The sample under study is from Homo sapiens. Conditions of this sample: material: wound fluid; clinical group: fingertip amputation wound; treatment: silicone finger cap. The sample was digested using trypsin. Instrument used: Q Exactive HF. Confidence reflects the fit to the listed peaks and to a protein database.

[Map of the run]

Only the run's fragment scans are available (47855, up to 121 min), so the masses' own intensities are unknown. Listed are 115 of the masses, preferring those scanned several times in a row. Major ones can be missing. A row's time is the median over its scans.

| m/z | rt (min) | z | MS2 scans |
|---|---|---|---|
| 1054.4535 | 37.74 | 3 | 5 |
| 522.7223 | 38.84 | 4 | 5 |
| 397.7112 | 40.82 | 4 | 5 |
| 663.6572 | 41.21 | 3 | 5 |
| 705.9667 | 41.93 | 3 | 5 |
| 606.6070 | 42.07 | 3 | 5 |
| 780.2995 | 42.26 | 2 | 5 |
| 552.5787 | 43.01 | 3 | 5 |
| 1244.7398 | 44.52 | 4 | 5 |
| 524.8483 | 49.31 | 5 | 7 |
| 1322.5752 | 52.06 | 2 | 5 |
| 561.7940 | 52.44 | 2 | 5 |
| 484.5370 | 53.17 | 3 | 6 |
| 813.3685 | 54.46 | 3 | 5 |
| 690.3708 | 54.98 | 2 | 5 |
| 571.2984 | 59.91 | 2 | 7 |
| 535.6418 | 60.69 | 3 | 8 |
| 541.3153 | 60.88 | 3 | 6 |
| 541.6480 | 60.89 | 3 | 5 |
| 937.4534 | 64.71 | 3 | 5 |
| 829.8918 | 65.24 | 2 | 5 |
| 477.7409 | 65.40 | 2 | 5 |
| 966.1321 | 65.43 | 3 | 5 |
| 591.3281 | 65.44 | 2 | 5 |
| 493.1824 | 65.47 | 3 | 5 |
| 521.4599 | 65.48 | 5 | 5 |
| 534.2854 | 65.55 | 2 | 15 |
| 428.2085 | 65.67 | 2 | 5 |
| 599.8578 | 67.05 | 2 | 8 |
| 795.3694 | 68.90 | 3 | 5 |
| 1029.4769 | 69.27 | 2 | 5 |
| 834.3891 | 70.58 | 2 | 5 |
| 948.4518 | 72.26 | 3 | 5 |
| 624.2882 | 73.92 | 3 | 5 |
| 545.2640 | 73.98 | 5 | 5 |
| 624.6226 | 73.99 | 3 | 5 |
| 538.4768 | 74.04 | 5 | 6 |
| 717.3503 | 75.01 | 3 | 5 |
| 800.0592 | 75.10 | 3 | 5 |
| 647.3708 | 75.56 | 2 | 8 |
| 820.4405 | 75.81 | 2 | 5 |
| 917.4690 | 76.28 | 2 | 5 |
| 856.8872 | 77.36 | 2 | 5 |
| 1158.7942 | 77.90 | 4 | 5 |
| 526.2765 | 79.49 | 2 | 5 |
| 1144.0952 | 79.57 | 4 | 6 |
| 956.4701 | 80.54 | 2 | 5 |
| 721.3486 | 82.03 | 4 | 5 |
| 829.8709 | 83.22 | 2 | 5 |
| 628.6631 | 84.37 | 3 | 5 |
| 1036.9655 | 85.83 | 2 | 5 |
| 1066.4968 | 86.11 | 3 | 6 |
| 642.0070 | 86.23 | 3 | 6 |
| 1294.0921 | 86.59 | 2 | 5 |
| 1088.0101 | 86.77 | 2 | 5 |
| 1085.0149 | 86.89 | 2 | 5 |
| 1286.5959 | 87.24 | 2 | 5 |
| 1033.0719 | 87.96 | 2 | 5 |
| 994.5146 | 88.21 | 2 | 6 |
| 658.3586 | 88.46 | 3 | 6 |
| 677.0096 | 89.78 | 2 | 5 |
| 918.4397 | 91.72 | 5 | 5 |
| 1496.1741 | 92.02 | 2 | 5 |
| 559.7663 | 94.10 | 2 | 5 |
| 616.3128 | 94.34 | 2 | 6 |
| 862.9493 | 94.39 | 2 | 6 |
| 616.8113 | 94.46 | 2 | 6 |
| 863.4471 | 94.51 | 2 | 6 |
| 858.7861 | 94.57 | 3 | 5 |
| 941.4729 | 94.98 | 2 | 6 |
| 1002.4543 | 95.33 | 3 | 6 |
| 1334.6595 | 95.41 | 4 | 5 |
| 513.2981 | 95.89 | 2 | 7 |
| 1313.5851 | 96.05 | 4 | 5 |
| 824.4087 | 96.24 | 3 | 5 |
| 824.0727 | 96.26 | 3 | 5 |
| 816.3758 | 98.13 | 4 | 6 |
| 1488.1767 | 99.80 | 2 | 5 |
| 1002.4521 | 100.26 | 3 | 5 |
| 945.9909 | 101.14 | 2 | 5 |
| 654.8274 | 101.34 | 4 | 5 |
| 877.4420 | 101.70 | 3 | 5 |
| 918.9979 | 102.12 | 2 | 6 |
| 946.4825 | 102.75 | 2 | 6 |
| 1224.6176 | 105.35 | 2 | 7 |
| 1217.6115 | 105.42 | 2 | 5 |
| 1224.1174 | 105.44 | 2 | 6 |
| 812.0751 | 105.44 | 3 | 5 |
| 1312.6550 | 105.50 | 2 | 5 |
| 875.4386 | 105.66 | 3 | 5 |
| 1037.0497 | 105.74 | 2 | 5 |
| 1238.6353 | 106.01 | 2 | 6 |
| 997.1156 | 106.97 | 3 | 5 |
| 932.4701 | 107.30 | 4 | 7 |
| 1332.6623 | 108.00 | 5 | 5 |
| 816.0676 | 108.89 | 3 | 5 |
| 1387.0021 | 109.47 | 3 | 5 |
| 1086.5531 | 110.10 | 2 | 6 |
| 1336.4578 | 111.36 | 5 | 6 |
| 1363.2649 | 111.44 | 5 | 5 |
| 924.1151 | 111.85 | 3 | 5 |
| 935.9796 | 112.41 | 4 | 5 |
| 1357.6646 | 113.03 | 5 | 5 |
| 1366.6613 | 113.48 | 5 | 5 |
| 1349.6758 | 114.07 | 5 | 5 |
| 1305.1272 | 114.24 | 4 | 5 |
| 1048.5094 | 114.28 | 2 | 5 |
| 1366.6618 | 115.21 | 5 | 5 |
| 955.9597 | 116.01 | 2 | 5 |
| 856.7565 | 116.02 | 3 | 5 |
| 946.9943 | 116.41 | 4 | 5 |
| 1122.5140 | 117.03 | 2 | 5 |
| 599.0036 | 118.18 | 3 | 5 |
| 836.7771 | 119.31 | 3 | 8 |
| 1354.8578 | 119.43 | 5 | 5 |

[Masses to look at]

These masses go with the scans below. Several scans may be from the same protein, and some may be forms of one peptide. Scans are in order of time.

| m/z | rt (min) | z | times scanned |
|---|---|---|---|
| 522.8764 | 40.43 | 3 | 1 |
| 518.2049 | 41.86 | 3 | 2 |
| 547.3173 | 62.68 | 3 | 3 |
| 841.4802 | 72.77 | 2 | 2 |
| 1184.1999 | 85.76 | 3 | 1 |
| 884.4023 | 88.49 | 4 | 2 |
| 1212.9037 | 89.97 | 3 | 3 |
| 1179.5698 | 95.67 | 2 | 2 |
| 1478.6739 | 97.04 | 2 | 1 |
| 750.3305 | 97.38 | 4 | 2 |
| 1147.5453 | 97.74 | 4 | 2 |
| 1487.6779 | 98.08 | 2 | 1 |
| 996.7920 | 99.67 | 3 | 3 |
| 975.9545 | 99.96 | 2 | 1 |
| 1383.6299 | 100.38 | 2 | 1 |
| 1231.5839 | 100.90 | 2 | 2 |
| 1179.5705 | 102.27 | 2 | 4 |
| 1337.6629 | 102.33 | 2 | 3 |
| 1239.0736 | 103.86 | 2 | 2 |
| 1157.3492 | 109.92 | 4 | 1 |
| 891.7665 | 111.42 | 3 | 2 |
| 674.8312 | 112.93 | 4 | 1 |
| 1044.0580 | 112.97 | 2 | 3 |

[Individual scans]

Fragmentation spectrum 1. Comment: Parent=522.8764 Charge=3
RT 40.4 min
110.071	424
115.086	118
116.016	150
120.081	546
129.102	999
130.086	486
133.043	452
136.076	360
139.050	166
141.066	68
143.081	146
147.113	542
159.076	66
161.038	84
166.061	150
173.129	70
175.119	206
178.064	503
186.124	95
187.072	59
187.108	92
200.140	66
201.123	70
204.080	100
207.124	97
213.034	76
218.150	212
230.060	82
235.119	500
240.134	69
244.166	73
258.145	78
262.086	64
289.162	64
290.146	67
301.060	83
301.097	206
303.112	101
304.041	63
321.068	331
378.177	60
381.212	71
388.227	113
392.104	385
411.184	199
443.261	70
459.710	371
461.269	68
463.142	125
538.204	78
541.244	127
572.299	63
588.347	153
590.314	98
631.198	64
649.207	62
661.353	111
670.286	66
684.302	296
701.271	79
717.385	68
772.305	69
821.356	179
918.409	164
Peak identities:
* 147.113 = y1 +K
* 218.150 = y2 +A
* 381.212 = y3 +Y
* 541.244 = y4 +C(cam)
* 684.302 = y5 +E(me)
* 821.356 = y6 +H
* 411.184 = y6^2
* 918.409 = y7 +P
* 459.710 = y7^2
* 321.068 = b2 +C(cam)C(cam)
* 392.104 = b3 +A
* 463.142 = b4 +A
* 649.207 = b6 +AD
* 129.102 = y1-H2O
* 130.086 = y1-NH3
* 200.140 = y2-H2O
* 201.123 = y2-NH3
* 631.198 = b6-H2O
* 133.043 = a1
* 115.086 = internal AA-CO
* 143.081 = internal AA
* 159.076 = internal AD-CO
* 187.072 = internal AD
* 207.124 = internal PH-CO
* 235.119 = internal PH
* 303.112 = internal C(cam)AA
* 378.177 = internal PHE(me)
* 538.204 = internal PHE(me)C(cam)
* 701.271 = internal PHE(me)C(cam)Y
* 772.305 = internal PHE(me)C(cam)YA
* 110.071 = Imm-H
* 136.076 = Imm-Y
Candidate: C(cam)C(cam)AAADPHE(me)C(cam)YAK [90%]

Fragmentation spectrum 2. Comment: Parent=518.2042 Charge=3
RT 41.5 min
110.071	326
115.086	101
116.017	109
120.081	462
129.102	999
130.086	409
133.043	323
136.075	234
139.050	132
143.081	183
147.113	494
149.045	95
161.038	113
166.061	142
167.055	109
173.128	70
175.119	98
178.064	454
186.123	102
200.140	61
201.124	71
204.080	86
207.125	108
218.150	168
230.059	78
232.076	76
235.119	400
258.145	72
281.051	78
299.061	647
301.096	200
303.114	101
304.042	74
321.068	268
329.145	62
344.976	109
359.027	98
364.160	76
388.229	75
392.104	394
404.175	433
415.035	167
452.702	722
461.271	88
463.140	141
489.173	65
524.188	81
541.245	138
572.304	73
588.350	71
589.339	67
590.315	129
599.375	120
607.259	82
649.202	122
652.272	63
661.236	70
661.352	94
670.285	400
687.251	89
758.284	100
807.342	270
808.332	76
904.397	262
Against scan 1, the neutral mass is about 14.02 Da lighter. Recurring here: scan 1's b2, b3, b4, b6, y1, y2 and y4. Moved by the same mass, divided by the ion's charge: scan 1's y5 to 670.285, y6 to 807.342, y6^2 to 404.175, y7 to 904.397, y7^2 to 452.702.
Peak identities:
* 147.113 = y1 +K
* 218.150 = y2 +A
* 541.245 = y4 +C(cam)Y
* 670.285 = y5 +E
* 807.342 = y6 +H
* 404.175 = y6^2
* 904.397 = y7 +P
* 452.702 = y7^2
* 321.068 = b2 +C(cam)C(cam)
* 392.104 = b3 +A
* 463.140 = b4 +A
* 649.202 = b6 +AD
* 129.102 = y1-H2O
* 130.086 = y1-NH3
* 200.140 = y2-H2O
* 201.124 = y2-NH3
* 652.272 = y5-H2O
* 133.043 = a1
* 115.086 = internal AA-CO
* 143.081 = internal AA
* 204.080 = internal C(cam)A-CO
* 207.125 = internal PH-CO
* 232.076 = internal C(cam)A
* 235.119 = internal PH
* 303.114 = internal C(cam)AA
* 329.145 = internal AAAD
* 364.160 = internal PHE
* 524.188 = internal PHEC(cam)
* 687.251 = internal PHEC(cam)Y
* 110.071 = Imm-H
* 136.075 = Imm-Y
Candidate: C(cam)C(cam)AAADPHEC(cam)YAK [99%]

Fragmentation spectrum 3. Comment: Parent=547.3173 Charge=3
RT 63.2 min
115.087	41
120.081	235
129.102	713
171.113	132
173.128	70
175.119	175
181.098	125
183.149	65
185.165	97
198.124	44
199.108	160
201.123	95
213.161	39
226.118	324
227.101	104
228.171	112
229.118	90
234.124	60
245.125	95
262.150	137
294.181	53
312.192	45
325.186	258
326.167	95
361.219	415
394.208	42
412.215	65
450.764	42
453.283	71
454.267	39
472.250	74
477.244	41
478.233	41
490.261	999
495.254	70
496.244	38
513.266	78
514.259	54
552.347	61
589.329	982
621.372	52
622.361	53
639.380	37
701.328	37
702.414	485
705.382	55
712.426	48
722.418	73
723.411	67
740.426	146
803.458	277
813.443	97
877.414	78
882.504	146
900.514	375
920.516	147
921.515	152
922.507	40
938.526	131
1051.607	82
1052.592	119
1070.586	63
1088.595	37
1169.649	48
Peak identities:
* 175.119 = y1 +R
* 262.150 = y2 +S
* 361.219 = y3 +V
* 490.261 = y4 +E
* 589.329 = y5 +V
* 702.414 = y6 +L
* 803.458 = y7 +T
* 900.514 = y8 +P
* 450.764 = y8^2
* 1088.595 = y10 +ST
* 228.171 = b2 +KV
* 453.283 = b4 +PQ
* 552.347 = b5 +V
* 639.380 = b6 +S
* 740.426 = b7 +T
* 938.526 = b9 +PT
* 1051.607 = b10 +L
* 245.125 = y2-NH3
* 472.250 = y4-H2O
* 882.504 = y8-H2O
* 1070.586 = y10-H2O
* 1169.649 = y11-H2O
* 621.372 = b6-H2O
* 622.361 = b6-NH3
* 722.418 = b7-H2O
* 723.411 = b7-NH3
* 920.516 = b9-H2O
* 921.515 = b9-NH3
* 171.113 = internal TP-CO
* 181.098 = internal TP-H2O
* 185.165 = internal LV-CO
* 198.124 = internal PQ-CO
* 199.108 = internal TP
* 201.123 = internal VE-CO
* 213.161 = internal LV
* 226.118 = internal PQ
* 229.118 = internal VE
* 294.181 = internal PTL-H2O
* 312.192 = internal PTL
* 325.186 = internal VPQ
* 513.266 = internal PQVST
Candidate: KVPQVSTPTLVEVSR [99%]

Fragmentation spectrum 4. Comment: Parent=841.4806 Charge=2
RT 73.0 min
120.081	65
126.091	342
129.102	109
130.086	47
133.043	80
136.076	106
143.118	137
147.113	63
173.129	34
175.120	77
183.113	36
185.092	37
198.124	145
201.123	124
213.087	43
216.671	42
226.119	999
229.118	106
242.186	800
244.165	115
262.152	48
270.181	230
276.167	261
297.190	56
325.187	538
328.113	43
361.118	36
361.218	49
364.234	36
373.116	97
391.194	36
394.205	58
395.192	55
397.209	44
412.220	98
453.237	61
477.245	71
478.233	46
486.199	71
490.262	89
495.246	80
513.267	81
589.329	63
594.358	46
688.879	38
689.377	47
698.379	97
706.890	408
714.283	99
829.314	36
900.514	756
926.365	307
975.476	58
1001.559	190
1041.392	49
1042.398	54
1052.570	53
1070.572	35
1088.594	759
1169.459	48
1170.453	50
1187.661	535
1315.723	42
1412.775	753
Compared with scan 3, this peptide measures about 42.02 Da heavier. Shared peaks include scan 3's y1, y2, y3, y4, y5, y8 and y10. Shifted by that mass: that scan's b2 to 270.181, b5 to 594.358.
Peak identities:
* 175.120 = y1 +R
* 262.152 = y2 +S
* 361.218 = y3 +V
* 490.262 = y4 +E
* 589.329 = y5 +V
* 900.514 = y8 +PTL
* 1001.559 = y9 +T
* 1088.594 = y10 +S
* 1187.661 = y11 +V
* 1315.723 = y12 +Q
* 1412.775 = y13 +P
* 706.890 = y13^2
* 270.181 = b2 +K(ac)V
* 594.358 = b5 +PQV
* 698.379 = y13-NH3^2
* 143.118 = a1
* 242.186 = a2
* 198.124 = internal PQ-CO
* 201.123 = internal VE-CO
* 226.119 = internal PQ
* 229.118 = internal VE
* 325.187 = internal VPQ
* 412.220 = internal PQVS
* 513.267 = internal PQVST
* 126.091 = Imm-K(ac)-NH3
Candidate: K(ac)VPQVSTPTLVEVSR [80%]

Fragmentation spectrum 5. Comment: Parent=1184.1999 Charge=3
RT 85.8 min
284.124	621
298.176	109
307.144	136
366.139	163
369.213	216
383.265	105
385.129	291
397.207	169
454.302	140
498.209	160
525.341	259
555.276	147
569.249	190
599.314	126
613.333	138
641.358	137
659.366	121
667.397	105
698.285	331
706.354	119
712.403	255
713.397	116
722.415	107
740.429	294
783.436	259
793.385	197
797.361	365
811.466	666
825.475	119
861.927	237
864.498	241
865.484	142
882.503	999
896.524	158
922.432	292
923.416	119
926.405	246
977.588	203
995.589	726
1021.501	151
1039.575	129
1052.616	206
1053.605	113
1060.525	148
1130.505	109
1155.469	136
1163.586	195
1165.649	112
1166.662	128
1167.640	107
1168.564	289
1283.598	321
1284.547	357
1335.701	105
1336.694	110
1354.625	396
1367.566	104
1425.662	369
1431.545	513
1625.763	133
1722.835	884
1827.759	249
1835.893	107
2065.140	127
Peak identities:
* 307.144 = y2 +C(cam)K
* 923.416 = y7
* 1060.525 = y19^2
* 385.129 = b3 +SHC(cam)
* 498.209 = b4 +I
* 569.249 = b5 +A
* 698.285 = b6 +E
* 797.361 = b7 +V
* 926.405 = b8 +E
* 1155.469 = b10 +ND
* 1431.545 = b12 +EM(ox)
* 1827.759 = b16
Candidate: SHC(cam)IAEVENDEM(ox)PADLPSLAADFVESK(cm)DVC(cam)K [35%]

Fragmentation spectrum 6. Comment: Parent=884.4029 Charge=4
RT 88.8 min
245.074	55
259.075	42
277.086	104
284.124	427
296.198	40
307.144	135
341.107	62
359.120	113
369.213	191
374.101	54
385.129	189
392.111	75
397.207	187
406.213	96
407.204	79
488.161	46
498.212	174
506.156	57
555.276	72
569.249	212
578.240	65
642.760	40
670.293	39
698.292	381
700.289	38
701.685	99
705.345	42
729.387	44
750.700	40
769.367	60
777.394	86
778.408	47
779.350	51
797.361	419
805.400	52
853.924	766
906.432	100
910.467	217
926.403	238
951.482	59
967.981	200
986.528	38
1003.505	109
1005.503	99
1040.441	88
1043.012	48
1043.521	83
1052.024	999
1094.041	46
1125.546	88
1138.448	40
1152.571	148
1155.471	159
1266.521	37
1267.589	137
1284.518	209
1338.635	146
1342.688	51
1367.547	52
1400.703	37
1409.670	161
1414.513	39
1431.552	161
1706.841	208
Peak identities:
* 307.144 = y2 +C(cam)K
* 406.213 = y3 +V
* 778.408 = y6 +SK(me3)D
* 385.129 = b3 +SHC(cam)
* 498.212 = b4 +I
* 569.249 = b5 +A
* 698.292 = b6 +E
* 797.361 = b7 +V
* 926.403 = b8 +E
* 1040.441 = b9 +N
* 1155.471 = b10 +D
* 578.240 = b10^2
* 1284.518 = b11 +E
* 642.760 = b11^2
* 1431.552 = b12 +M(ox)
* 1043.521 = y19-H2O^2
* 779.350 = b7-H2O
* 1138.448 = b10-NH3
* 1367.547 = b12-CH4SO
* 1414.513 = b12-NH3
* 670.293 = a6
* 769.367 = a7
* 284.124 = internal PAD
* 341.107 = internal END-H2O
* 359.120 = internal END
* 369.213 = internal PSLA
* 374.101 = internal DEM(ox)-H2O
* 392.111 = internal DEM(ox)
* 397.207 = internal PADL
* 488.161 = internal ENDE
* 506.156 = internal NDEM(ox)
* 555.276 = internal PSLAAD
Candidate: SHC(cam)IAEVENDEM(ox)PADLPSLAADFVESK(me3)DVC(cam)K [35%]

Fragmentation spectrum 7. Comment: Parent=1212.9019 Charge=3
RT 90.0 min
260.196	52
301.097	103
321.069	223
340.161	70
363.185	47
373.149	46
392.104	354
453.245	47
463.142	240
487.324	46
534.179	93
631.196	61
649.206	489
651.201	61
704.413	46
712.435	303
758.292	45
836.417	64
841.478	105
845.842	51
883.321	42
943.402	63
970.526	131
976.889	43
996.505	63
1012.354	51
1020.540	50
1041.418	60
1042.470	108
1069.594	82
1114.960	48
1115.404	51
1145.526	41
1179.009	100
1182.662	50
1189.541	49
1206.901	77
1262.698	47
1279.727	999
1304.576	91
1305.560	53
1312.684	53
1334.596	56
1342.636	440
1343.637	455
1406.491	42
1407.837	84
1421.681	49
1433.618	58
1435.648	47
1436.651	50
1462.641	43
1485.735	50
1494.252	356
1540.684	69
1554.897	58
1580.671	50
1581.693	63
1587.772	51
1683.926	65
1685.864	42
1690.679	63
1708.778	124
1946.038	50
Relative to scan 2, the neutral mass is about 2084.09 Da heavier. Shared peaks include scan 2's b2, b3, b4 and b6.
Peak identities:
* 260.196 = y2 +IK
* 487.324 = y4 +NL
* 712.435 = y6 +PQ
* 841.478 = y7 +E
* 970.526 = y8 +E
* 1069.594 = y9 +V
* 1182.662 = y10 +L
* 1279.727 = y11 +P
* 1407.837 = y12 +K
* 704.413 = y12^2
* 1554.897 = y13 +F
* 1683.926 = y14 +E
* 1946.038 = y16 +FD
* 1587.772 = y26^2
* 321.069 = b2 +C(cam)C(cam)
* 392.104 = b3 +A
* 463.142 = b4 +A
* 534.179 = b5 +A
* 649.206 = b6 +D
* 883.321 = b8 +PH
* 1012.354 = b9 +E
* 1406.491 = b12 +C(cam)YA
* 1262.698 = y11-NH3
* 1485.735 = y24-H2O^2
* 631.196 = b6-H2O
* 1206.901 = precursor-H2O^3
* 340.161 = internal PQN
* 453.245 = internal PQNL
* 758.292 = internal PHEC(cam)YA
Candidate: C(cam)C(cam)AAADPHEC(cam)YAK(cm)VFDEFKPLVEEPQNLIK [70%]

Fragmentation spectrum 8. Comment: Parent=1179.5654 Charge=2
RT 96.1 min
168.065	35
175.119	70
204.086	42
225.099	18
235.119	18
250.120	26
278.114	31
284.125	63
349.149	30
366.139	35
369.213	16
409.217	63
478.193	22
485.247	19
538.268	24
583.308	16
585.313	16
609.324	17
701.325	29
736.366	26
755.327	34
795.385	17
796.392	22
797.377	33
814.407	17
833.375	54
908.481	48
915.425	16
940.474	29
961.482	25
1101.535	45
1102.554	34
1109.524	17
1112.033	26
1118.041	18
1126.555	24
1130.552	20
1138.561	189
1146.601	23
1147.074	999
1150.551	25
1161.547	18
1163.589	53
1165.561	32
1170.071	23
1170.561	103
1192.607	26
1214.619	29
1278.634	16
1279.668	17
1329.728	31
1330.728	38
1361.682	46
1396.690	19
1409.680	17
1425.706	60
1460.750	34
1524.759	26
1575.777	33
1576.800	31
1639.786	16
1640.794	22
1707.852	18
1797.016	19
Peak identities:
* 175.119 = y1 +R
* 409.217 = y3 +YA
* 538.268 = y4 +E
* 701.325 = y5 +Y
* 814.407 = y6 +L
* 961.482 = y7 +F
* 1278.634 = y10 +LGM(ox)
* 1425.706 = y11 +F
* 1524.759 = y12 +V
* 1639.786 = y13 +D
* 278.114 = b2 +NY
* 349.149 = b3 +A
* 478.193 = b4 +E
* 796.392 = y6-H2O
* 797.377 = y6-NH3
* 1101.535 = y9-CH4SO
* 1214.619 = y10-CH4SO
* 1361.682 = y11-CH4SO
* 1575.777 = y13-CH4SO
* 915.425 = b8-H2O
* 1640.794 = b14-NH3
* 250.120 = a2
* 1170.561 = precursor-H2O^2
Candidate: NYAEAK(ac)DVFLGM(ox)FLYEYAR [90%]

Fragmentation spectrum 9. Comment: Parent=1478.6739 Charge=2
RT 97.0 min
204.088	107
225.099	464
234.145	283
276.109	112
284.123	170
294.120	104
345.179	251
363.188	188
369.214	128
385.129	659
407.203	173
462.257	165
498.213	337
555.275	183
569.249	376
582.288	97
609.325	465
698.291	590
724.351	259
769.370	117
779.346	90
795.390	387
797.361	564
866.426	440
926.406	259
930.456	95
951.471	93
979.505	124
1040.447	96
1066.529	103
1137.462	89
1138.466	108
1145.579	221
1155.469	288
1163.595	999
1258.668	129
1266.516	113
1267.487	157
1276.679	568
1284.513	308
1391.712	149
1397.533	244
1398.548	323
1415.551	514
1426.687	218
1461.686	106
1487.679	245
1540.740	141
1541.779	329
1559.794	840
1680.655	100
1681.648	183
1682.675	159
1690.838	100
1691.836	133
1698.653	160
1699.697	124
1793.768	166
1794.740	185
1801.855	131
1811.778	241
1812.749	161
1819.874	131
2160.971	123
Peak identities:
* 234.145 = y2 +SK
* 363.188 = y3 +E
* 462.257 = y4 +V
* 609.325 = y5 +F
* 724.351 = y6 +D
* 795.390 = y7 +A
* 866.426 = y8 +A
* 979.505 = y9 +L
* 1066.529 = y10 +S
* 1163.595 = y11 +P
* 1276.679 = y12 +L
* 1541.779 = y15 +PAD(-h2o)
* 1801.855 = y17 +EM
* 225.099 = b2 +SH
* 385.129 = b3 +C(cam)
* 498.213 = b4 +I
* 569.249 = b5 +A
* 698.291 = b6 +E
* 797.361 = b7 +V
* 926.406 = b8 +E
* 1040.447 = b9 +N
* 1155.469 = b10 +D
* 1284.513 = b11 +E
* 1415.551 = b12 +M
* 1680.655 = b15 +PAD(-h2o)
* 1793.768 = b16 +L
* 345.179 = y3-H2O
* 1145.579 = y11-H2O
* 1258.668 = y12-H2O
* 779.346 = b7-H2O
* 1137.462 = b10-H2O
* 1266.516 = b11-H2O
* 1267.487 = b11-NH3
* 1397.533 = b12-H2O
* 769.370 = a7
* 369.214 = internal PSLA
* 555.275 = internal PSLAAD
* 1138.466 = b10-H2O isotope
* 1398.548 = b12-H2O isotope
* 1681.648 = b15 isotope
Candidate: SHC(cam)IAEVENDEMPAD(-h2o)LPSLAADFVESK [55%]; SHC(cam)IAEVENDE(-h2o)MPADLPSLAADFVESK [5%]; SHC(cam)IAEVENDEMPADLPS(-h2o)LAADFVESK [5%]

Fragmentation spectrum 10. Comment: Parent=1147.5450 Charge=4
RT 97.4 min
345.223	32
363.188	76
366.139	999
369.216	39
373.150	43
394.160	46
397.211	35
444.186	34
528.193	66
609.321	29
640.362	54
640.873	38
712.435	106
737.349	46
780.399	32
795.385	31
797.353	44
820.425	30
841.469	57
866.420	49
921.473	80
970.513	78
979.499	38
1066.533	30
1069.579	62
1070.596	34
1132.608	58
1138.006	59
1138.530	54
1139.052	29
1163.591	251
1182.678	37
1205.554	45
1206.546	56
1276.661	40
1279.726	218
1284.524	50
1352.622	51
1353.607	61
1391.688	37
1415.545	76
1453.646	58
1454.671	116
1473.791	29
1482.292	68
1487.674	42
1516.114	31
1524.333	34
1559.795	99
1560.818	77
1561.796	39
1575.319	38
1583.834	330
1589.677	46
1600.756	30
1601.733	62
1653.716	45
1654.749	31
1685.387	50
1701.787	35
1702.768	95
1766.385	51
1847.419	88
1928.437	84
Peak identities:
* 712.435 = y6
* 841.469 = y7 +E
* 970.513 = y8 +E
* 1069.579 = y9 +V
* 1182.678 = y10 +L
* 1279.726 = y11 +P
* 640.362 = y11^2
* 394.160 = b3 +TYE
* 1654.749 = b27^2
* 1206.546 = b30^3 +PLV
Candidate: TYETTLEK(carb)C(cam)C(cam)AAADPHEC(cam)YAKVFDEFKPLVEEPQNLIK [15%]; TYETTLEKC(cam)C(cam)AAADPHEC(cam)YAKVFDEFK(carb)PLVEEPQNLIK [10%]; TYETTLEKC(cam)C(cam)AAADPHEC(cam)YAK(carb)VFDEFKPLVEEPQNLIK [5%]

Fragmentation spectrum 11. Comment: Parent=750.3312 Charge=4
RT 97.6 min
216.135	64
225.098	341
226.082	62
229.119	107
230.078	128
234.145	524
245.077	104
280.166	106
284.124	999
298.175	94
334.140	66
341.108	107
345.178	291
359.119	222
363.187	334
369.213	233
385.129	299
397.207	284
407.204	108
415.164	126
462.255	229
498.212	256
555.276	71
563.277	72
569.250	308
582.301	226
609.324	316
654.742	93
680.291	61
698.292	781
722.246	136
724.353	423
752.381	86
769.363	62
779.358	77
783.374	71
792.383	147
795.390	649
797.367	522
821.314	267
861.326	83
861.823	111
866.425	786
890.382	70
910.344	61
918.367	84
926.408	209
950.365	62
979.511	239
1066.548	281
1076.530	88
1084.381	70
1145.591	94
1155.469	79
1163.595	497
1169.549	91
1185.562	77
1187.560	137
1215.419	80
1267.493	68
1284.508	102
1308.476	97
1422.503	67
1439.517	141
Peak identities:
* 234.145 = y2 +SK
* 363.187 = y3 +E
* 462.255 = y4 +V
* 609.324 = y5 +F
* 724.353 = y6 +D
* 795.390 = y7 +A
* 866.425 = y8 +A
* 979.511 = y9 +L
* 1066.548 = y10 +S
* 1163.595 = y11 +P
* 582.301 = y11^2
* 225.098 = b2 +SH
* 385.129 = b3 +C(cam)
* 498.212 = b4 +I
* 569.250 = b5 +A
* 698.292 = b6 +E
* 797.367 = b7 +V
* 926.408 = b8 +E
* 1155.469 = b10 +ND
* 1308.476 = b11 +E(al)
* 654.742 = b11^2
* 1439.517 = b12 +M
* 861.823 = b15^2 +PAD
* 918.367 = b16^2 +L
* 216.135 = y2-H2O
* 345.178 = y3-H2O
* 1145.591 = y11-H2O
* 680.291 = b6-H2O
* 779.358 = b7-H2O
* 1422.503 = b12-NH3
* 769.363 = a7
* 229.119 = internal EV
* 230.078 = internal ND
* 280.166 = internal LPS-H2O
* 284.124 = internal PAD
* 298.175 = internal LPS
* 334.140 = internal ADF
* 341.108 = internal END-H2O
* 359.119 = internal END
* 369.213 = internal PSLA
* 397.207 = internal PADL
* 415.164 = internal MPAD
* 555.276 = internal PSLAAD
Candidate: SHC(cam)IAEVENDEMPADLPSLAADFVESK + an aluminium ion in place of three protons (+23.958 Da) (site open) [90%]

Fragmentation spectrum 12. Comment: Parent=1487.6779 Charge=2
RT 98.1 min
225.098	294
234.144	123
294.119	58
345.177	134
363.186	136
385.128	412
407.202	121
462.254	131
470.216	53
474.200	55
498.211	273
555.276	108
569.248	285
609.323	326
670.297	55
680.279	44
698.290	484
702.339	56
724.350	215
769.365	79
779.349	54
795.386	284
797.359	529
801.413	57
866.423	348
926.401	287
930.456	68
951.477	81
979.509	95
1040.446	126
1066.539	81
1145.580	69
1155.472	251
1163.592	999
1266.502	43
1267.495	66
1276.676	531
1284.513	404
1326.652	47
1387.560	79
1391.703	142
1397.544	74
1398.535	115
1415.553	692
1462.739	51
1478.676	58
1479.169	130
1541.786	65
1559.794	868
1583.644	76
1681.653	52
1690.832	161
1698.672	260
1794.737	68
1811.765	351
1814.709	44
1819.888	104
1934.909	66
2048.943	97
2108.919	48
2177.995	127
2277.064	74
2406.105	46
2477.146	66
Relative to scan 11, the neutral mass is about 23.95 Da lighter. Shared peaks include scan 11's y4, y5, y6, y7, y8, y9, y10 and y11. Moved by the same mass: scan 11's b11 to 1284.513, b12 to 1415.553.
Peak identities:
* 234.144 = y2 +SK
* 363.186 = y3 +E
* 462.254 = y4 +V
* 609.323 = y5 +F
* 724.350 = y6 +D
* 795.386 = y7 +A
* 866.423 = y8 +A
* 979.509 = y9 +L
* 1066.539 = y10 +S
* 1163.592 = y11 +P
* 1276.676 = y12 +L
* 1391.703 = y13 +D
* 1462.739 = y14 +A
* 1559.794 = y15 +P
* 1690.832 = y16 +M
* 1819.888 = y17 +E
* 1934.909 = y18 +D
* 2048.943 = y19 +N
* 2177.995 = y20 +E
* 2277.064 = y21 +V
* 2406.105 = y22 +E
* 2477.146 = y23 +A
* 225.098 = b2 +SH
* 385.128 = b3 +C(cam)
* 498.211 = b4 +I
* 569.248 = b5 +A
* 698.290 = b6 +E
* 797.359 = b7 +V
* 926.401 = b8 +E
* 1040.446 = b9 +N
* 1155.472 = b10 +D
* 1284.513 = b11 +E
* 1415.553 = b12 +M
* 1583.644 = b14 +PA
* 1698.672 = b15 +D
* 1811.765 = b16 +L
* 2108.919 = b19 +PSL
* 345.177 = y3-H2O
* 1145.580 = y11-H2O
* 1541.786 = y15-H2O
* 680.279 = b6-H2O
* 779.349 = b7-H2O
* 1266.502 = b11-H2O
* 1267.495 = b11-NH3
* 1397.544 = b12-H2O
* 1398.535 = b12-NH3
* 1681.653 = b15-NH3
* 1794.737 = b16-NH3
* 470.216 = a4
* 670.297 = a6
* 769.365 = a7
* 1387.560 = a12
* 1478.676 = precursor-H2O^2
* 1479.169 = precursor-NH3^2
* 474.200 = internal C(cam)IAE
* 555.276 = internal PSLAAD
Candidate: SHC(cam)IAEVENDEMPADLPSLAADFVESK [99%]

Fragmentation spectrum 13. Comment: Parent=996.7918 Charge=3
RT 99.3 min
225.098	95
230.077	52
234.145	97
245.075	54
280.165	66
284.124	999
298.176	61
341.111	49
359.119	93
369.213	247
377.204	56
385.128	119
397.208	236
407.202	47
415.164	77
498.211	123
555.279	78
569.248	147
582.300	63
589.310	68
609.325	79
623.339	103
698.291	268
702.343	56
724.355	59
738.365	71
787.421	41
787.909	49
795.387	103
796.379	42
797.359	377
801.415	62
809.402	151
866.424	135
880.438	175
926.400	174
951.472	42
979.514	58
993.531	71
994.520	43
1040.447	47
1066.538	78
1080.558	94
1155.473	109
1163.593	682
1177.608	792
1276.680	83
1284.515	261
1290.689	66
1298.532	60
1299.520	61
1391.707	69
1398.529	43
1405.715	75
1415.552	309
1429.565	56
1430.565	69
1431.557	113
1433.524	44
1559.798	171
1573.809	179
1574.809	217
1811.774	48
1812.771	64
Against scan 12, the neutral mass is about 14.01 Da heavier. Shared peaks include that scan's b7, b8, b9, b10, b11, b12, b16 and y2. Moved by the same mass: that scan's y3 to 377.204, y5 to 623.339, y6 to 738.365, y7 to 809.402, y8 to 880.438.
Peak identities:
* 234.145 = y2 +SK
* 377.204 = y3 +E(me)
* 623.339 = y5 +FV
* 738.365 = y6 +D
* 809.402 = y7 +A
* 880.438 = y8 +A
* 993.531 = y9 +L
* 1080.558 = y10 +S
* 1177.608 = y11 +P
* 589.310 = y11^2
* 1290.689 = y12 +L
* 1405.715 = y13 +D
* 1573.809 = y15 +PA
* 225.098 = b2 +SH
* 385.128 = b3 +C(cam)
* 498.211 = b4 +I
* 569.248 = b5 +A
* 698.291 = b6 +E
* 797.359 = b7 +V
* 926.400 = b8 +E
* 1040.447 = b9 +N
* 1155.473 = b10 +D
* 1284.515 = b11 +E
* 1415.552 = b12 +M
* 1811.774 = b16
* 1398.529 = b12-NH3
* 230.077 = internal ND
* 245.075 = internal DE
* 280.165 = internal LPS-H2O
* 284.124 = internal PAD
* 298.176 = internal LPS
* 341.111 = internal END-H2O
* 359.119 = internal END
* 369.213 = internal PSLA
* 397.208 = internal PADL
* 415.164 = internal MPAD
* 555.279 = internal PSLAAD
* 1574.809 = y15 isotope
* 1812.771 = b16 isotope
Candidate: SHC(cam)IAEVENDEMPADLPSLAADFVE(me)SK [85%]

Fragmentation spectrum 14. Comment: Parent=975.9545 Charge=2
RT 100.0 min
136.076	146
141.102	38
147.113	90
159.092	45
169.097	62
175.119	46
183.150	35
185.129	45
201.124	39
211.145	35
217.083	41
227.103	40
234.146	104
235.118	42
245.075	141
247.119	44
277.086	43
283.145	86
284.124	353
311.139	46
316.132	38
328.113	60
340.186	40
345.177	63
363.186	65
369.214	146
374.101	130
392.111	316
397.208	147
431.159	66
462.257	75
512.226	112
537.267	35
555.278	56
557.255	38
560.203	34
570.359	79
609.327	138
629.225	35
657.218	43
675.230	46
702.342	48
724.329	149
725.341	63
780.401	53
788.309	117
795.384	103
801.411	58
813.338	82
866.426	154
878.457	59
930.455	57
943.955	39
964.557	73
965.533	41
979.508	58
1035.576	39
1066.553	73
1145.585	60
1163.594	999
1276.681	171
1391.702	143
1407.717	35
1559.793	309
Against scan 12, this peptide measures about 1023.45 Da lighter. Recurring here: that scan's y7, y8, y9, y10, y11, y12, y13 and y15. Moved by the same mass: that scan's b12 to 392.111 (b3 here), b14 to 560.203 (b5 here), b15 to 675.230 (b6 here), b16 to 788.309 (b7 here).
Peak identities:
* 147.113 = y1 +K
* 234.146 = y2 +S
* 363.186 = y3 +E
* 462.257 = y4 +V
* 609.327 = y5 +F
* 795.384 = y7 +AD
* 866.426 = y8 +A
* 979.508 = y9 +L
* 1066.553 = y10 +S
* 1163.594 = y11 +P
* 1276.681 = y12 +L
* 1391.702 = y13 +D
* 1559.793 = y15 +PA
* 780.401 = y15^2
* 245.075 = b2 +DE
* 392.111 = b3 +M(ox)
* 560.203 = b5 +PA
* 675.230 = b6 +D
* 788.309 = b7 +L
* 345.177 = y3-H2O
* 1145.585 = y11-H2O
* 328.113 = b3-CH4SO
* 374.101 = b3-H2O
* 657.218 = b6-H2O
* 217.083 = a2
* 943.955 = precursor-CH4SO^2
* 141.102 = internal PA-CO
* 169.097 = internal PA
* 183.150 = internal LP-CO
* 185.129 = internal LA
* 201.124 = internal SL
* 211.145 = internal LP
* 277.086 = internal EM(ox)
* 284.124 = internal PAD
* 316.132 = internal M(ox)PA
* 369.214 = internal PSLA
* 397.208 = internal PADL
* 431.159 = internal M(ox)PAD
* 555.278 = internal PSLAAD
Candidate: DEM(ox)PADLPSLAADFVESK [99%]

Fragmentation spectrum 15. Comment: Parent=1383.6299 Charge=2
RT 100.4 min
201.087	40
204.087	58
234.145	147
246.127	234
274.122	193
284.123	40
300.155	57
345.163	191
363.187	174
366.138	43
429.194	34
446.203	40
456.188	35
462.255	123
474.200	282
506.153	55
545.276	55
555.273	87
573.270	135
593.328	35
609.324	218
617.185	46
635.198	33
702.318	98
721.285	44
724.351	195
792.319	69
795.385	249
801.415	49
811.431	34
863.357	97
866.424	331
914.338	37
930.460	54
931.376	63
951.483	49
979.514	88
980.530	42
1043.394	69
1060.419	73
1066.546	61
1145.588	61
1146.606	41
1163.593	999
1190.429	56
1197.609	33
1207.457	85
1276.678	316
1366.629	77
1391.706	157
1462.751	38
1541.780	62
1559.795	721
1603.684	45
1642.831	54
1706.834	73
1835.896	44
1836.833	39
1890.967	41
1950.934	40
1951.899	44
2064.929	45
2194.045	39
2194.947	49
Compared with scan 14, this peptide measures about 815.35 Da heavier. The peaks in common include scan 14's y7, y8, y9, y10, y11, y12, y13 and y15. Shifted by that mass: that scan's b2 to 1060.419 (b9 here), b3 to 1207.457 (b10 here), b7 to 1603.684 (b14 here).
Peak identities:
* 234.145 = y2 +SK
* 363.187 = y3 +E
* 462.255 = y4 +V
* 609.324 = y5 +F
* 724.351 = y6 +D
* 795.385 = y7 +A
* 866.424 = y8 +A
* 979.514 = y9 +L
* 1066.546 = y10 +S
* 1163.593 = y11 +P
* 1276.678 = y12 +L
* 1391.706 = y13 +D
* 1462.751 = y14 +A
* 1559.795 = y15 +P
* 1706.834 = y16 +M(ox)
* 1835.896 = y17 +E
* 2064.929 = y19 +ND
* 274.122 = b2 +C(cam)I
* 345.163 = b3 +A
* 474.200 = b4 +E
* 573.270 = b5 +V
* 702.318 = b6 +E
* 931.376 = b8 +ND
* 1060.419 = b9 +E
* 1207.457 = b10 +M(ox)
* 1603.684 = b14
* 1145.588 = y11-H2O
* 1541.780 = y15-H2O
* 1642.831 = y16-CH4SO
* 456.188 = b4-H2O
* 1043.394 = b9-NH3
* 1190.429 = b10-NH3
* 1836.833 = b17-CH4SO
* 246.127 = a2
* 446.203 = a4
* 545.276 = a5
* 201.087 = internal AE
* 284.123 = internal PAD
* 300.155 = internal AEV
* 506.153 = internal NDEM(ox)
Candidate: C(cam)IAEVENDEM(ox)PADLPSLAADFVESK [99%]

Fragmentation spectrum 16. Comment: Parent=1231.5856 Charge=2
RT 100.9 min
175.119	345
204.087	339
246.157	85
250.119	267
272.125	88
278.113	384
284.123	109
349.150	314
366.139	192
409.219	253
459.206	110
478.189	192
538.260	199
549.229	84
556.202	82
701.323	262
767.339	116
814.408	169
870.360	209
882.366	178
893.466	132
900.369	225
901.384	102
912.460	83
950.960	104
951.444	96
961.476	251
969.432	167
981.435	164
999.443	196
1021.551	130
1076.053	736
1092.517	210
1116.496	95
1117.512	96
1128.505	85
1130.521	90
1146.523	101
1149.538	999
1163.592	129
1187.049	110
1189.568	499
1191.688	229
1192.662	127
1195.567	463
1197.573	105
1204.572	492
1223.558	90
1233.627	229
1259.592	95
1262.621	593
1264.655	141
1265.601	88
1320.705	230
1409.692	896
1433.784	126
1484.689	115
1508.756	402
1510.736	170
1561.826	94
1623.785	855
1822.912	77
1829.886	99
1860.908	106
Compared with scan 8, this peptide measures about 104.04 Da heavier. Shared peaks include scan 8's b3, b4, y1, y3, y4, y5, y6 and y7.
Peak identities:
* 175.119 = y1 +R
* 246.157 = y2 +A
* 409.219 = y3 +Y
* 538.260 = y4 +E
* 701.323 = y5 +Y
* 814.408 = y6 +L
* 961.476 = y7 +F
* 1092.517 = y8 +M
* 1149.538 = y9 +G
* 1262.621 = y10 +L
* 1409.692 = y11 +F
* 1508.756 = y12 +V
* 1623.785 = y13 +D
* 278.113 = b2 +NY
* 349.150 = b3 +A
* 478.189 = b4 +E
* 549.229 = b5 +A
* 250.119 = a2
* 272.125 = internal AEA
Candidate: NYAEAK(hex)DVFLGMFLYEYAR [90%]

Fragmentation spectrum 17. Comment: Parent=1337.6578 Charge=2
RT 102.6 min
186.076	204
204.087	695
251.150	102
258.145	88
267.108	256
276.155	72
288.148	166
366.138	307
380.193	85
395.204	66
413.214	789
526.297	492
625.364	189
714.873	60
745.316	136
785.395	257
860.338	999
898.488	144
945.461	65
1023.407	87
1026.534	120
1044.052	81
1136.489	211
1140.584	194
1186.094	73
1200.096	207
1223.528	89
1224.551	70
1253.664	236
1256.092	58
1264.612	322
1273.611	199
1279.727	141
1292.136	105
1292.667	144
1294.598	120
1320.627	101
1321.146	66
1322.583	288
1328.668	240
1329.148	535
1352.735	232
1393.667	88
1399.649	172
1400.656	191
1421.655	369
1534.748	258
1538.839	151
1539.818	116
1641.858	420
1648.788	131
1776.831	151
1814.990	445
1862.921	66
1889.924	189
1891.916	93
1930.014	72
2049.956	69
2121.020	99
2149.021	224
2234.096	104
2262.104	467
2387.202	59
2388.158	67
Peak identities:
* 276.155 = y2 +EK
* 413.214 = y3 +H
* 526.297 = y4 +L
* 625.364 = y5 +V
* 785.395 = y6 +C(cam)
* 898.488 = y7 +L
* 1026.534 = y8 +Q
* 1140.584 = y9 +N
* 1253.664 = y10 +L
* 1352.735 = y11 +V
* 1538.839 = y13 +SV
* 1814.990 = y15 +YL
* 1930.014 = y16 +D
* 2387.202 = y20
* 288.148 = b2 +RM
* 745.316 = b6
* 860.338 = b7 +D
* 1023.407 = b8 +Y
* 1136.489 = b9 +L
* 1223.528 = b10 +S
* 1322.583 = b11 +V
* 1421.655 = b12 +V
* 1534.748 = b13 +L
* 1648.788 = b14 +N
* 1776.831 = b15 +Q
* 1889.924 = b16 +L
* 945.461 = b16^2
* 2049.956 = b17 +C(cam)
* 2149.021 = b18 +V
* 2262.104 = b19 +L
* 1200.096 = b20^2 +H
* 1264.612 = b21^2 +E
* 258.145 = y2-H2O
* 395.204 = y3-H2O
* 1256.092 = b21-NH3^2
* 1294.598 = a11
* 1393.667 = a12
* 2121.020 = a18
* 1328.668 = precursor-H2O^2
* 1329.148 = precursor-NH3^2
* 251.150 = internal LH
* 267.108 = internal HE
* 380.193 = internal LHE
Candidate: RMPC(cam)AEDYLSVVLNQLC(cam)VLHEK [99%]

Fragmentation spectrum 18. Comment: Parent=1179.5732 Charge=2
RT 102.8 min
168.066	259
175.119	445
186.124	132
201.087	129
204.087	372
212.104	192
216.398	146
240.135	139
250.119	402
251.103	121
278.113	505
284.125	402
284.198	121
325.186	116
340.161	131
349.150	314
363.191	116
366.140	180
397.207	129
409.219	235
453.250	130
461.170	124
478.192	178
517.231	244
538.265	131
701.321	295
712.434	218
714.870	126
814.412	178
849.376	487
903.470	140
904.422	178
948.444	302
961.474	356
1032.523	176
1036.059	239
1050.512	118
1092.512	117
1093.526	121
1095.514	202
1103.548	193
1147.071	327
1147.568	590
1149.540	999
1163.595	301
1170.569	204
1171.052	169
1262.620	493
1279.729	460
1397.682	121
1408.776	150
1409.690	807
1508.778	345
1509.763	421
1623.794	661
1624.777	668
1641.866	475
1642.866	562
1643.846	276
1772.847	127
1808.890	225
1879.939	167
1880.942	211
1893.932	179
The same precursor as scan 8, but 7 min later. A modification may sit on another residue here, which would move the fragments between the two sites. The peaks in common include that scan's b3, b4, y1, y3, y4, y5, y6 and y7.
Peak identities:
* 175.119 = y1 +R
* 409.219 = y3 +YA
* 538.265 = y4 +E
* 701.321 = y5 +Y
* 814.412 = y6 +L
* 961.474 = y7 +F
* 1880.942 = y15
* 278.113 = b2 +NY
* 349.150 = b3 +A
* 478.192 = b4 +E
* 1397.682 = b12
* 1092.512 = b18^2
* 1032.523 = y17-NH3^2
* 461.170 = b4-NH3
* 250.119 = a2
* 1170.569 = precursor-H2O^2
* 1171.052 = precursor-NH3^2
Candidate: NYAEAK(me3)DVFLGM(ox)FLYEYAR [80%]

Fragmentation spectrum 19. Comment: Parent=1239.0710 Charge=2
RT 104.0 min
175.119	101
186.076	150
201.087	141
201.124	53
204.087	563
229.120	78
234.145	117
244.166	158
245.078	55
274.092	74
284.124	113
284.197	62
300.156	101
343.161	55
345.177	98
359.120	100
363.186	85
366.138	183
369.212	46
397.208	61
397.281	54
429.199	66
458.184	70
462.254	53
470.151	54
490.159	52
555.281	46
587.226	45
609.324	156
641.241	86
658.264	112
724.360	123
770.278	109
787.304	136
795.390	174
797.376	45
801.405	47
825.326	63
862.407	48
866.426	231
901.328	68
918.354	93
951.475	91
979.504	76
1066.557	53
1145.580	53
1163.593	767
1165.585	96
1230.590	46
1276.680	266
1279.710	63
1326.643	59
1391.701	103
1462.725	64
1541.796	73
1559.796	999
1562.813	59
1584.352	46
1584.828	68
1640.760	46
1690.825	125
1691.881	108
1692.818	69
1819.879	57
Compared with scan 12, this peptide measures about 497.21 Da lighter. The peaks in common include that scan's y10, y11, y12, y13, y14, y15, y16 and y17. Moved by the same mass: that scan's b8 to 429.199 (b4 here), b10 to 658.264 (b6 here), b11 to 787.304 (b7 here), b12 to 918.354 (b8 here).
Peak identities:
* 234.145 = y2 +SK
* 363.186 = y3 +E
* 462.254 = y4 +V
* 609.324 = y5 +F
* 724.360 = y6 +D
* 795.390 = y7 +A
* 866.426 = y8 +A
* 979.504 = y9 +L
* 1066.557 = y10 +S
* 1163.593 = y11 +P
* 1276.680 = y12 +L
* 1391.701 = y13 +D
* 1462.725 = y14 +A
* 1559.796 = y15 +P
* 1690.825 = y16 +M
* 1819.879 = y17 +E
* 201.087 = b2 +AE
* 300.156 = b3 +V
* 429.199 = b4 +E
* 658.264 = b6 +ND
* 787.304 = b7 +E
* 918.354 = b8 +M
* 345.177 = y3-H2O
* 1145.580 = y11-H2O
* 1541.796 = y15-H2O
* 641.241 = b6-NH3
* 770.278 = b7-NH3
* 901.328 = b8-NH3
* 201.124 = internal SL
* 229.120 = internal EV
* 245.078 = internal DE
* 284.124 = internal PAD
* 343.161 = internal VEN
* 359.120 = internal END
* 369.212 = internal PSLA
* 397.208 = internal PADL
* 490.159 = internal NDEM
* 555.281 = internal PSLAAD
Candidate: AEVENDEMPADLPSLAADFVESK [99%]

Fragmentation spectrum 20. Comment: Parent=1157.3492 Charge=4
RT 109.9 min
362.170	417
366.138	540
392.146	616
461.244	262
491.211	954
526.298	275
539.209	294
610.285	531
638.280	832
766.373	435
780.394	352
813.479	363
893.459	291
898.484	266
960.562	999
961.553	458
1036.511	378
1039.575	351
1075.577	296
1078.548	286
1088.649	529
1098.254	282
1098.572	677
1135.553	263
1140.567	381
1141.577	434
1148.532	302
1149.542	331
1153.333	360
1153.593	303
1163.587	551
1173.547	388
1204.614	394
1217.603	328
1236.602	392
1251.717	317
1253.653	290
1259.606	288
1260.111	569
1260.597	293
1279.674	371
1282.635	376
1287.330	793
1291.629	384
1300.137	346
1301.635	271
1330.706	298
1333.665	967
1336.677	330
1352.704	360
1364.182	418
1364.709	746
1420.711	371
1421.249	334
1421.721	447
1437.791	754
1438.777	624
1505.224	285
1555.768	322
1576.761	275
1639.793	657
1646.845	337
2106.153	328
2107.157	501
Peak identities:
* 813.479 = y7
* 960.562 = y8 +F
* 1088.649 = y9 +K
* 1251.717 = y10 +Y
* 1437.791 = y12 +GE
* 1300.137 = y21^2
* 1364.182 = y22^2 +K
* 1646.845 = y27^2
* 1098.254 = y27^3
* 1287.330 = y32^3
* 362.170 = b3 +VFD
* 491.211 = b4 +E
* 638.280 = b5 +F
* 766.373 = b6 +K
* 1075.577 = b9 +PLV
* 1204.614 = b10 +E
* 1333.665 = b11 +E
* 893.459 = b15^2
* 1291.629 = y21-NH3^2
* 610.285 = a5
* 392.146 = internal FDE
* 539.209 = internal FDEF
Candidate: VFDEFKPLVEEPQNLIKQNC(cam)ELFEQLGEYKFQNALLVR at M+1 [80%]

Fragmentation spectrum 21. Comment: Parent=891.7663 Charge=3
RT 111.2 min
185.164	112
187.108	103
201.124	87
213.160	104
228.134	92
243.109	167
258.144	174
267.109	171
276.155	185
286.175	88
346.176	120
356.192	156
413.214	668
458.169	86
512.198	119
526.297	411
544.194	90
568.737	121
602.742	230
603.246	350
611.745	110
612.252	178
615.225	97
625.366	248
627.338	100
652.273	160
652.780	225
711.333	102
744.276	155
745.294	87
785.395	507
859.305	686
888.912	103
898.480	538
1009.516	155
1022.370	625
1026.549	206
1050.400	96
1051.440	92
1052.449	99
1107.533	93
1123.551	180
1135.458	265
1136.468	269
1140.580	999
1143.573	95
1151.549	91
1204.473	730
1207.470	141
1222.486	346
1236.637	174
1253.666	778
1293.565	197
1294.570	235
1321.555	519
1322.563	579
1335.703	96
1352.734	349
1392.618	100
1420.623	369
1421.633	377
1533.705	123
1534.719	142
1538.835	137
Peak identities: none made
Candidate: no reliable match

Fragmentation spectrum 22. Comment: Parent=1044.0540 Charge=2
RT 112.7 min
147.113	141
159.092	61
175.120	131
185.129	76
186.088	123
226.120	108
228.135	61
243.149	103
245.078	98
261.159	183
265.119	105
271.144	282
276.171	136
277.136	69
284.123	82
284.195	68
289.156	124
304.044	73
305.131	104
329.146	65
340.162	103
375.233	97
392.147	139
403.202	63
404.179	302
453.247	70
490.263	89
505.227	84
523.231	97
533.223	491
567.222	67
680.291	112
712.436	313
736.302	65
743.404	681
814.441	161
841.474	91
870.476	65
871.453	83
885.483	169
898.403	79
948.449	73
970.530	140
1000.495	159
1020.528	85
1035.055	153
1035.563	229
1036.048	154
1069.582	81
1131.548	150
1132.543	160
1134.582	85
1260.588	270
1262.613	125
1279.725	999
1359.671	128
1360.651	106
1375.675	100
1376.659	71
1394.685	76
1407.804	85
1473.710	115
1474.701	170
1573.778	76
Peak identities:
* 147.113 = y1 +K
* 712.436 = y6
* 841.474 = y7 +E
* 970.530 = y8 +E
* 1069.582 = y9 +V
* 1279.725 = y11 +PL
* 1407.804 = y12 +K
* 289.156 = b2 +(ac)-VF
* 404.179 = b3 +D
* 533.223 = b4 +E
* 680.291 = b5 +F
* 1375.675 = b11
* 271.144 = b2-H2O
* 1000.495 = b8-H2O
* 261.159 = a2
* 505.227 = a4
* 1035.055 = precursor-H2O^2
* 226.120 = internal PQ
* 228.135 = internal NL
* 245.078 = internal DE
* 276.171 = internal FK
* 340.162 = internal PQN
* 392.147 = internal FDE
* 453.247 = internal PQNL
* 1035.563 = precursor-H2O^2 isotope
Candidate: (ac)-VFDEFKPLVEEPQNLIK [90%]

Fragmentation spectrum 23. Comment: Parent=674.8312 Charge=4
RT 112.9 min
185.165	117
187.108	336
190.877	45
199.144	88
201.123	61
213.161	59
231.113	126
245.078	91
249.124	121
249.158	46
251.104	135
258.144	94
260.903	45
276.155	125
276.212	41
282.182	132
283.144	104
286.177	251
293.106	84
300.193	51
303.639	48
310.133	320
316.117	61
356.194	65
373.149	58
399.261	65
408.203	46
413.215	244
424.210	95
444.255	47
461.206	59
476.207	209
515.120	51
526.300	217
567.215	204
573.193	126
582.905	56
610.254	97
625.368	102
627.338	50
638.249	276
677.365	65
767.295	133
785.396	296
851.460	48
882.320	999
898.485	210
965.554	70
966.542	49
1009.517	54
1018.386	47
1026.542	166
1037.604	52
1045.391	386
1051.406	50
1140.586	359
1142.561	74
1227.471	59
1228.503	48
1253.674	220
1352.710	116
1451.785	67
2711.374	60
Peak identities: none made
Candidate: none found

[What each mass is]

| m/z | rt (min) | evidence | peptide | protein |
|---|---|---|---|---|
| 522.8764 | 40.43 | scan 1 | C(cam)C(cam)AAADPHE(me)C(cam)YAK | ALB |
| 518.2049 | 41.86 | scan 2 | C(cam)C(cam)AAADPHEC(cam)YAK | ALB |
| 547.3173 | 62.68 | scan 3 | KVPQVSTPTLVEVSR | ALB |
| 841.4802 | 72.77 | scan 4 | K(ac)VPQVSTPTLVEVSR (uncertain) | ALB, if the peptide is right |
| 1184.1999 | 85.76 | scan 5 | SHC(cam)IAEVENDEM(ox)PADLPSLAADFVESK(cm)DVC(cam)K (only a guess) | ALB, if the peptide is right |
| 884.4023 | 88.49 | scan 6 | SHC(cam)IAEVENDEM(ox)PADLPSLAADFVESK(me3)DVC(cam)K (only a guess) | ALB, if the peptide is right |
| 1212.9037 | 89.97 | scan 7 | C(cam)C(cam)AAADPHEC(cam)YAK(cm)VFDEFKPLVEEPQNLIK (uncertain) | ALB, if the peptide is right |
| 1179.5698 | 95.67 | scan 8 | NYAEAK(ac)DVFLGM(ox)FLYEYAR | ALB |
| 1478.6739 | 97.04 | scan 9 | SHC(cam)IAEVENDEMPAD(-h2o)LPSLAADFVESK (uncertain) | ALB, if the peptide is right |
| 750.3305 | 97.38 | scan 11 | SHC(cam)IAEVENDEMPADLPSLAADFVESK with an aluminium ion in place of three protons (+23.958 Da) (unlocalised) | ALB |
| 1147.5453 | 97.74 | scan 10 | TYETTLEK(carb)C(cam)C(cam)AAADPHEC(cam)YAKVFDEFKPLVEEPQNLIK (only a guess) | ALB, if the peptide is right |
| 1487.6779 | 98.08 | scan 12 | SHC(cam)IAEVENDEMPADLPSLAADFVESK | ALB |
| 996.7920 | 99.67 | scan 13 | SHC(cam)IAEVENDEMPADLPSLAADFVE(me)SK | ALB |
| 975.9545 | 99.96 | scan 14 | DEM(ox)PADLPSLAADFVESK | ALB |
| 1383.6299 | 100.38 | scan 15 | C(cam)IAEVENDEM(ox)PADLPSLAADFVESK | ALB |
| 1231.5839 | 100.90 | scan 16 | NYAEAK(hex)DVFLGMFLYEYAR | ALB |
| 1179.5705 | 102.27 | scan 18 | NYAEAK(me3)DVFLGM(ox)FLYEYAR (uncertain) | ALB, if the peptide is right |
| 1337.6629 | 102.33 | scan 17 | RMPC(cam)AEDYLSVVLNQLC(cam)VLHEK | ALB |
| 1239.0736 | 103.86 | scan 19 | AEVENDEMPADLPSLAADFVESK | ALB |
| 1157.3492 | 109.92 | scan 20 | VFDEFKPLVEEPQNLIKQNC(cam)ELFEQLGEYKFQNALLVR at M+1 (uncertain) | ALB, if the peptide is right |
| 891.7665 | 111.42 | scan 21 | unlabelled | - |
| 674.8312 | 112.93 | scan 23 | unlabelled | - |
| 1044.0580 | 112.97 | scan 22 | (ac)-VFDEFKPLVEEPQNLIK | ALB |

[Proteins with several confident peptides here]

- Scans 1, 2, 3, 8, 11, 12, 13, 14, 15, 16, 17, 19 and 22: 9 peptides of Albumin (ALB, P02768). These scans cover residues 311-337, 342-360, 384-413, 438-452 and 469-490 of its 609 residues. Scans 4, 5, 6, 7, 9, 10, 18 and 20 may belong here too.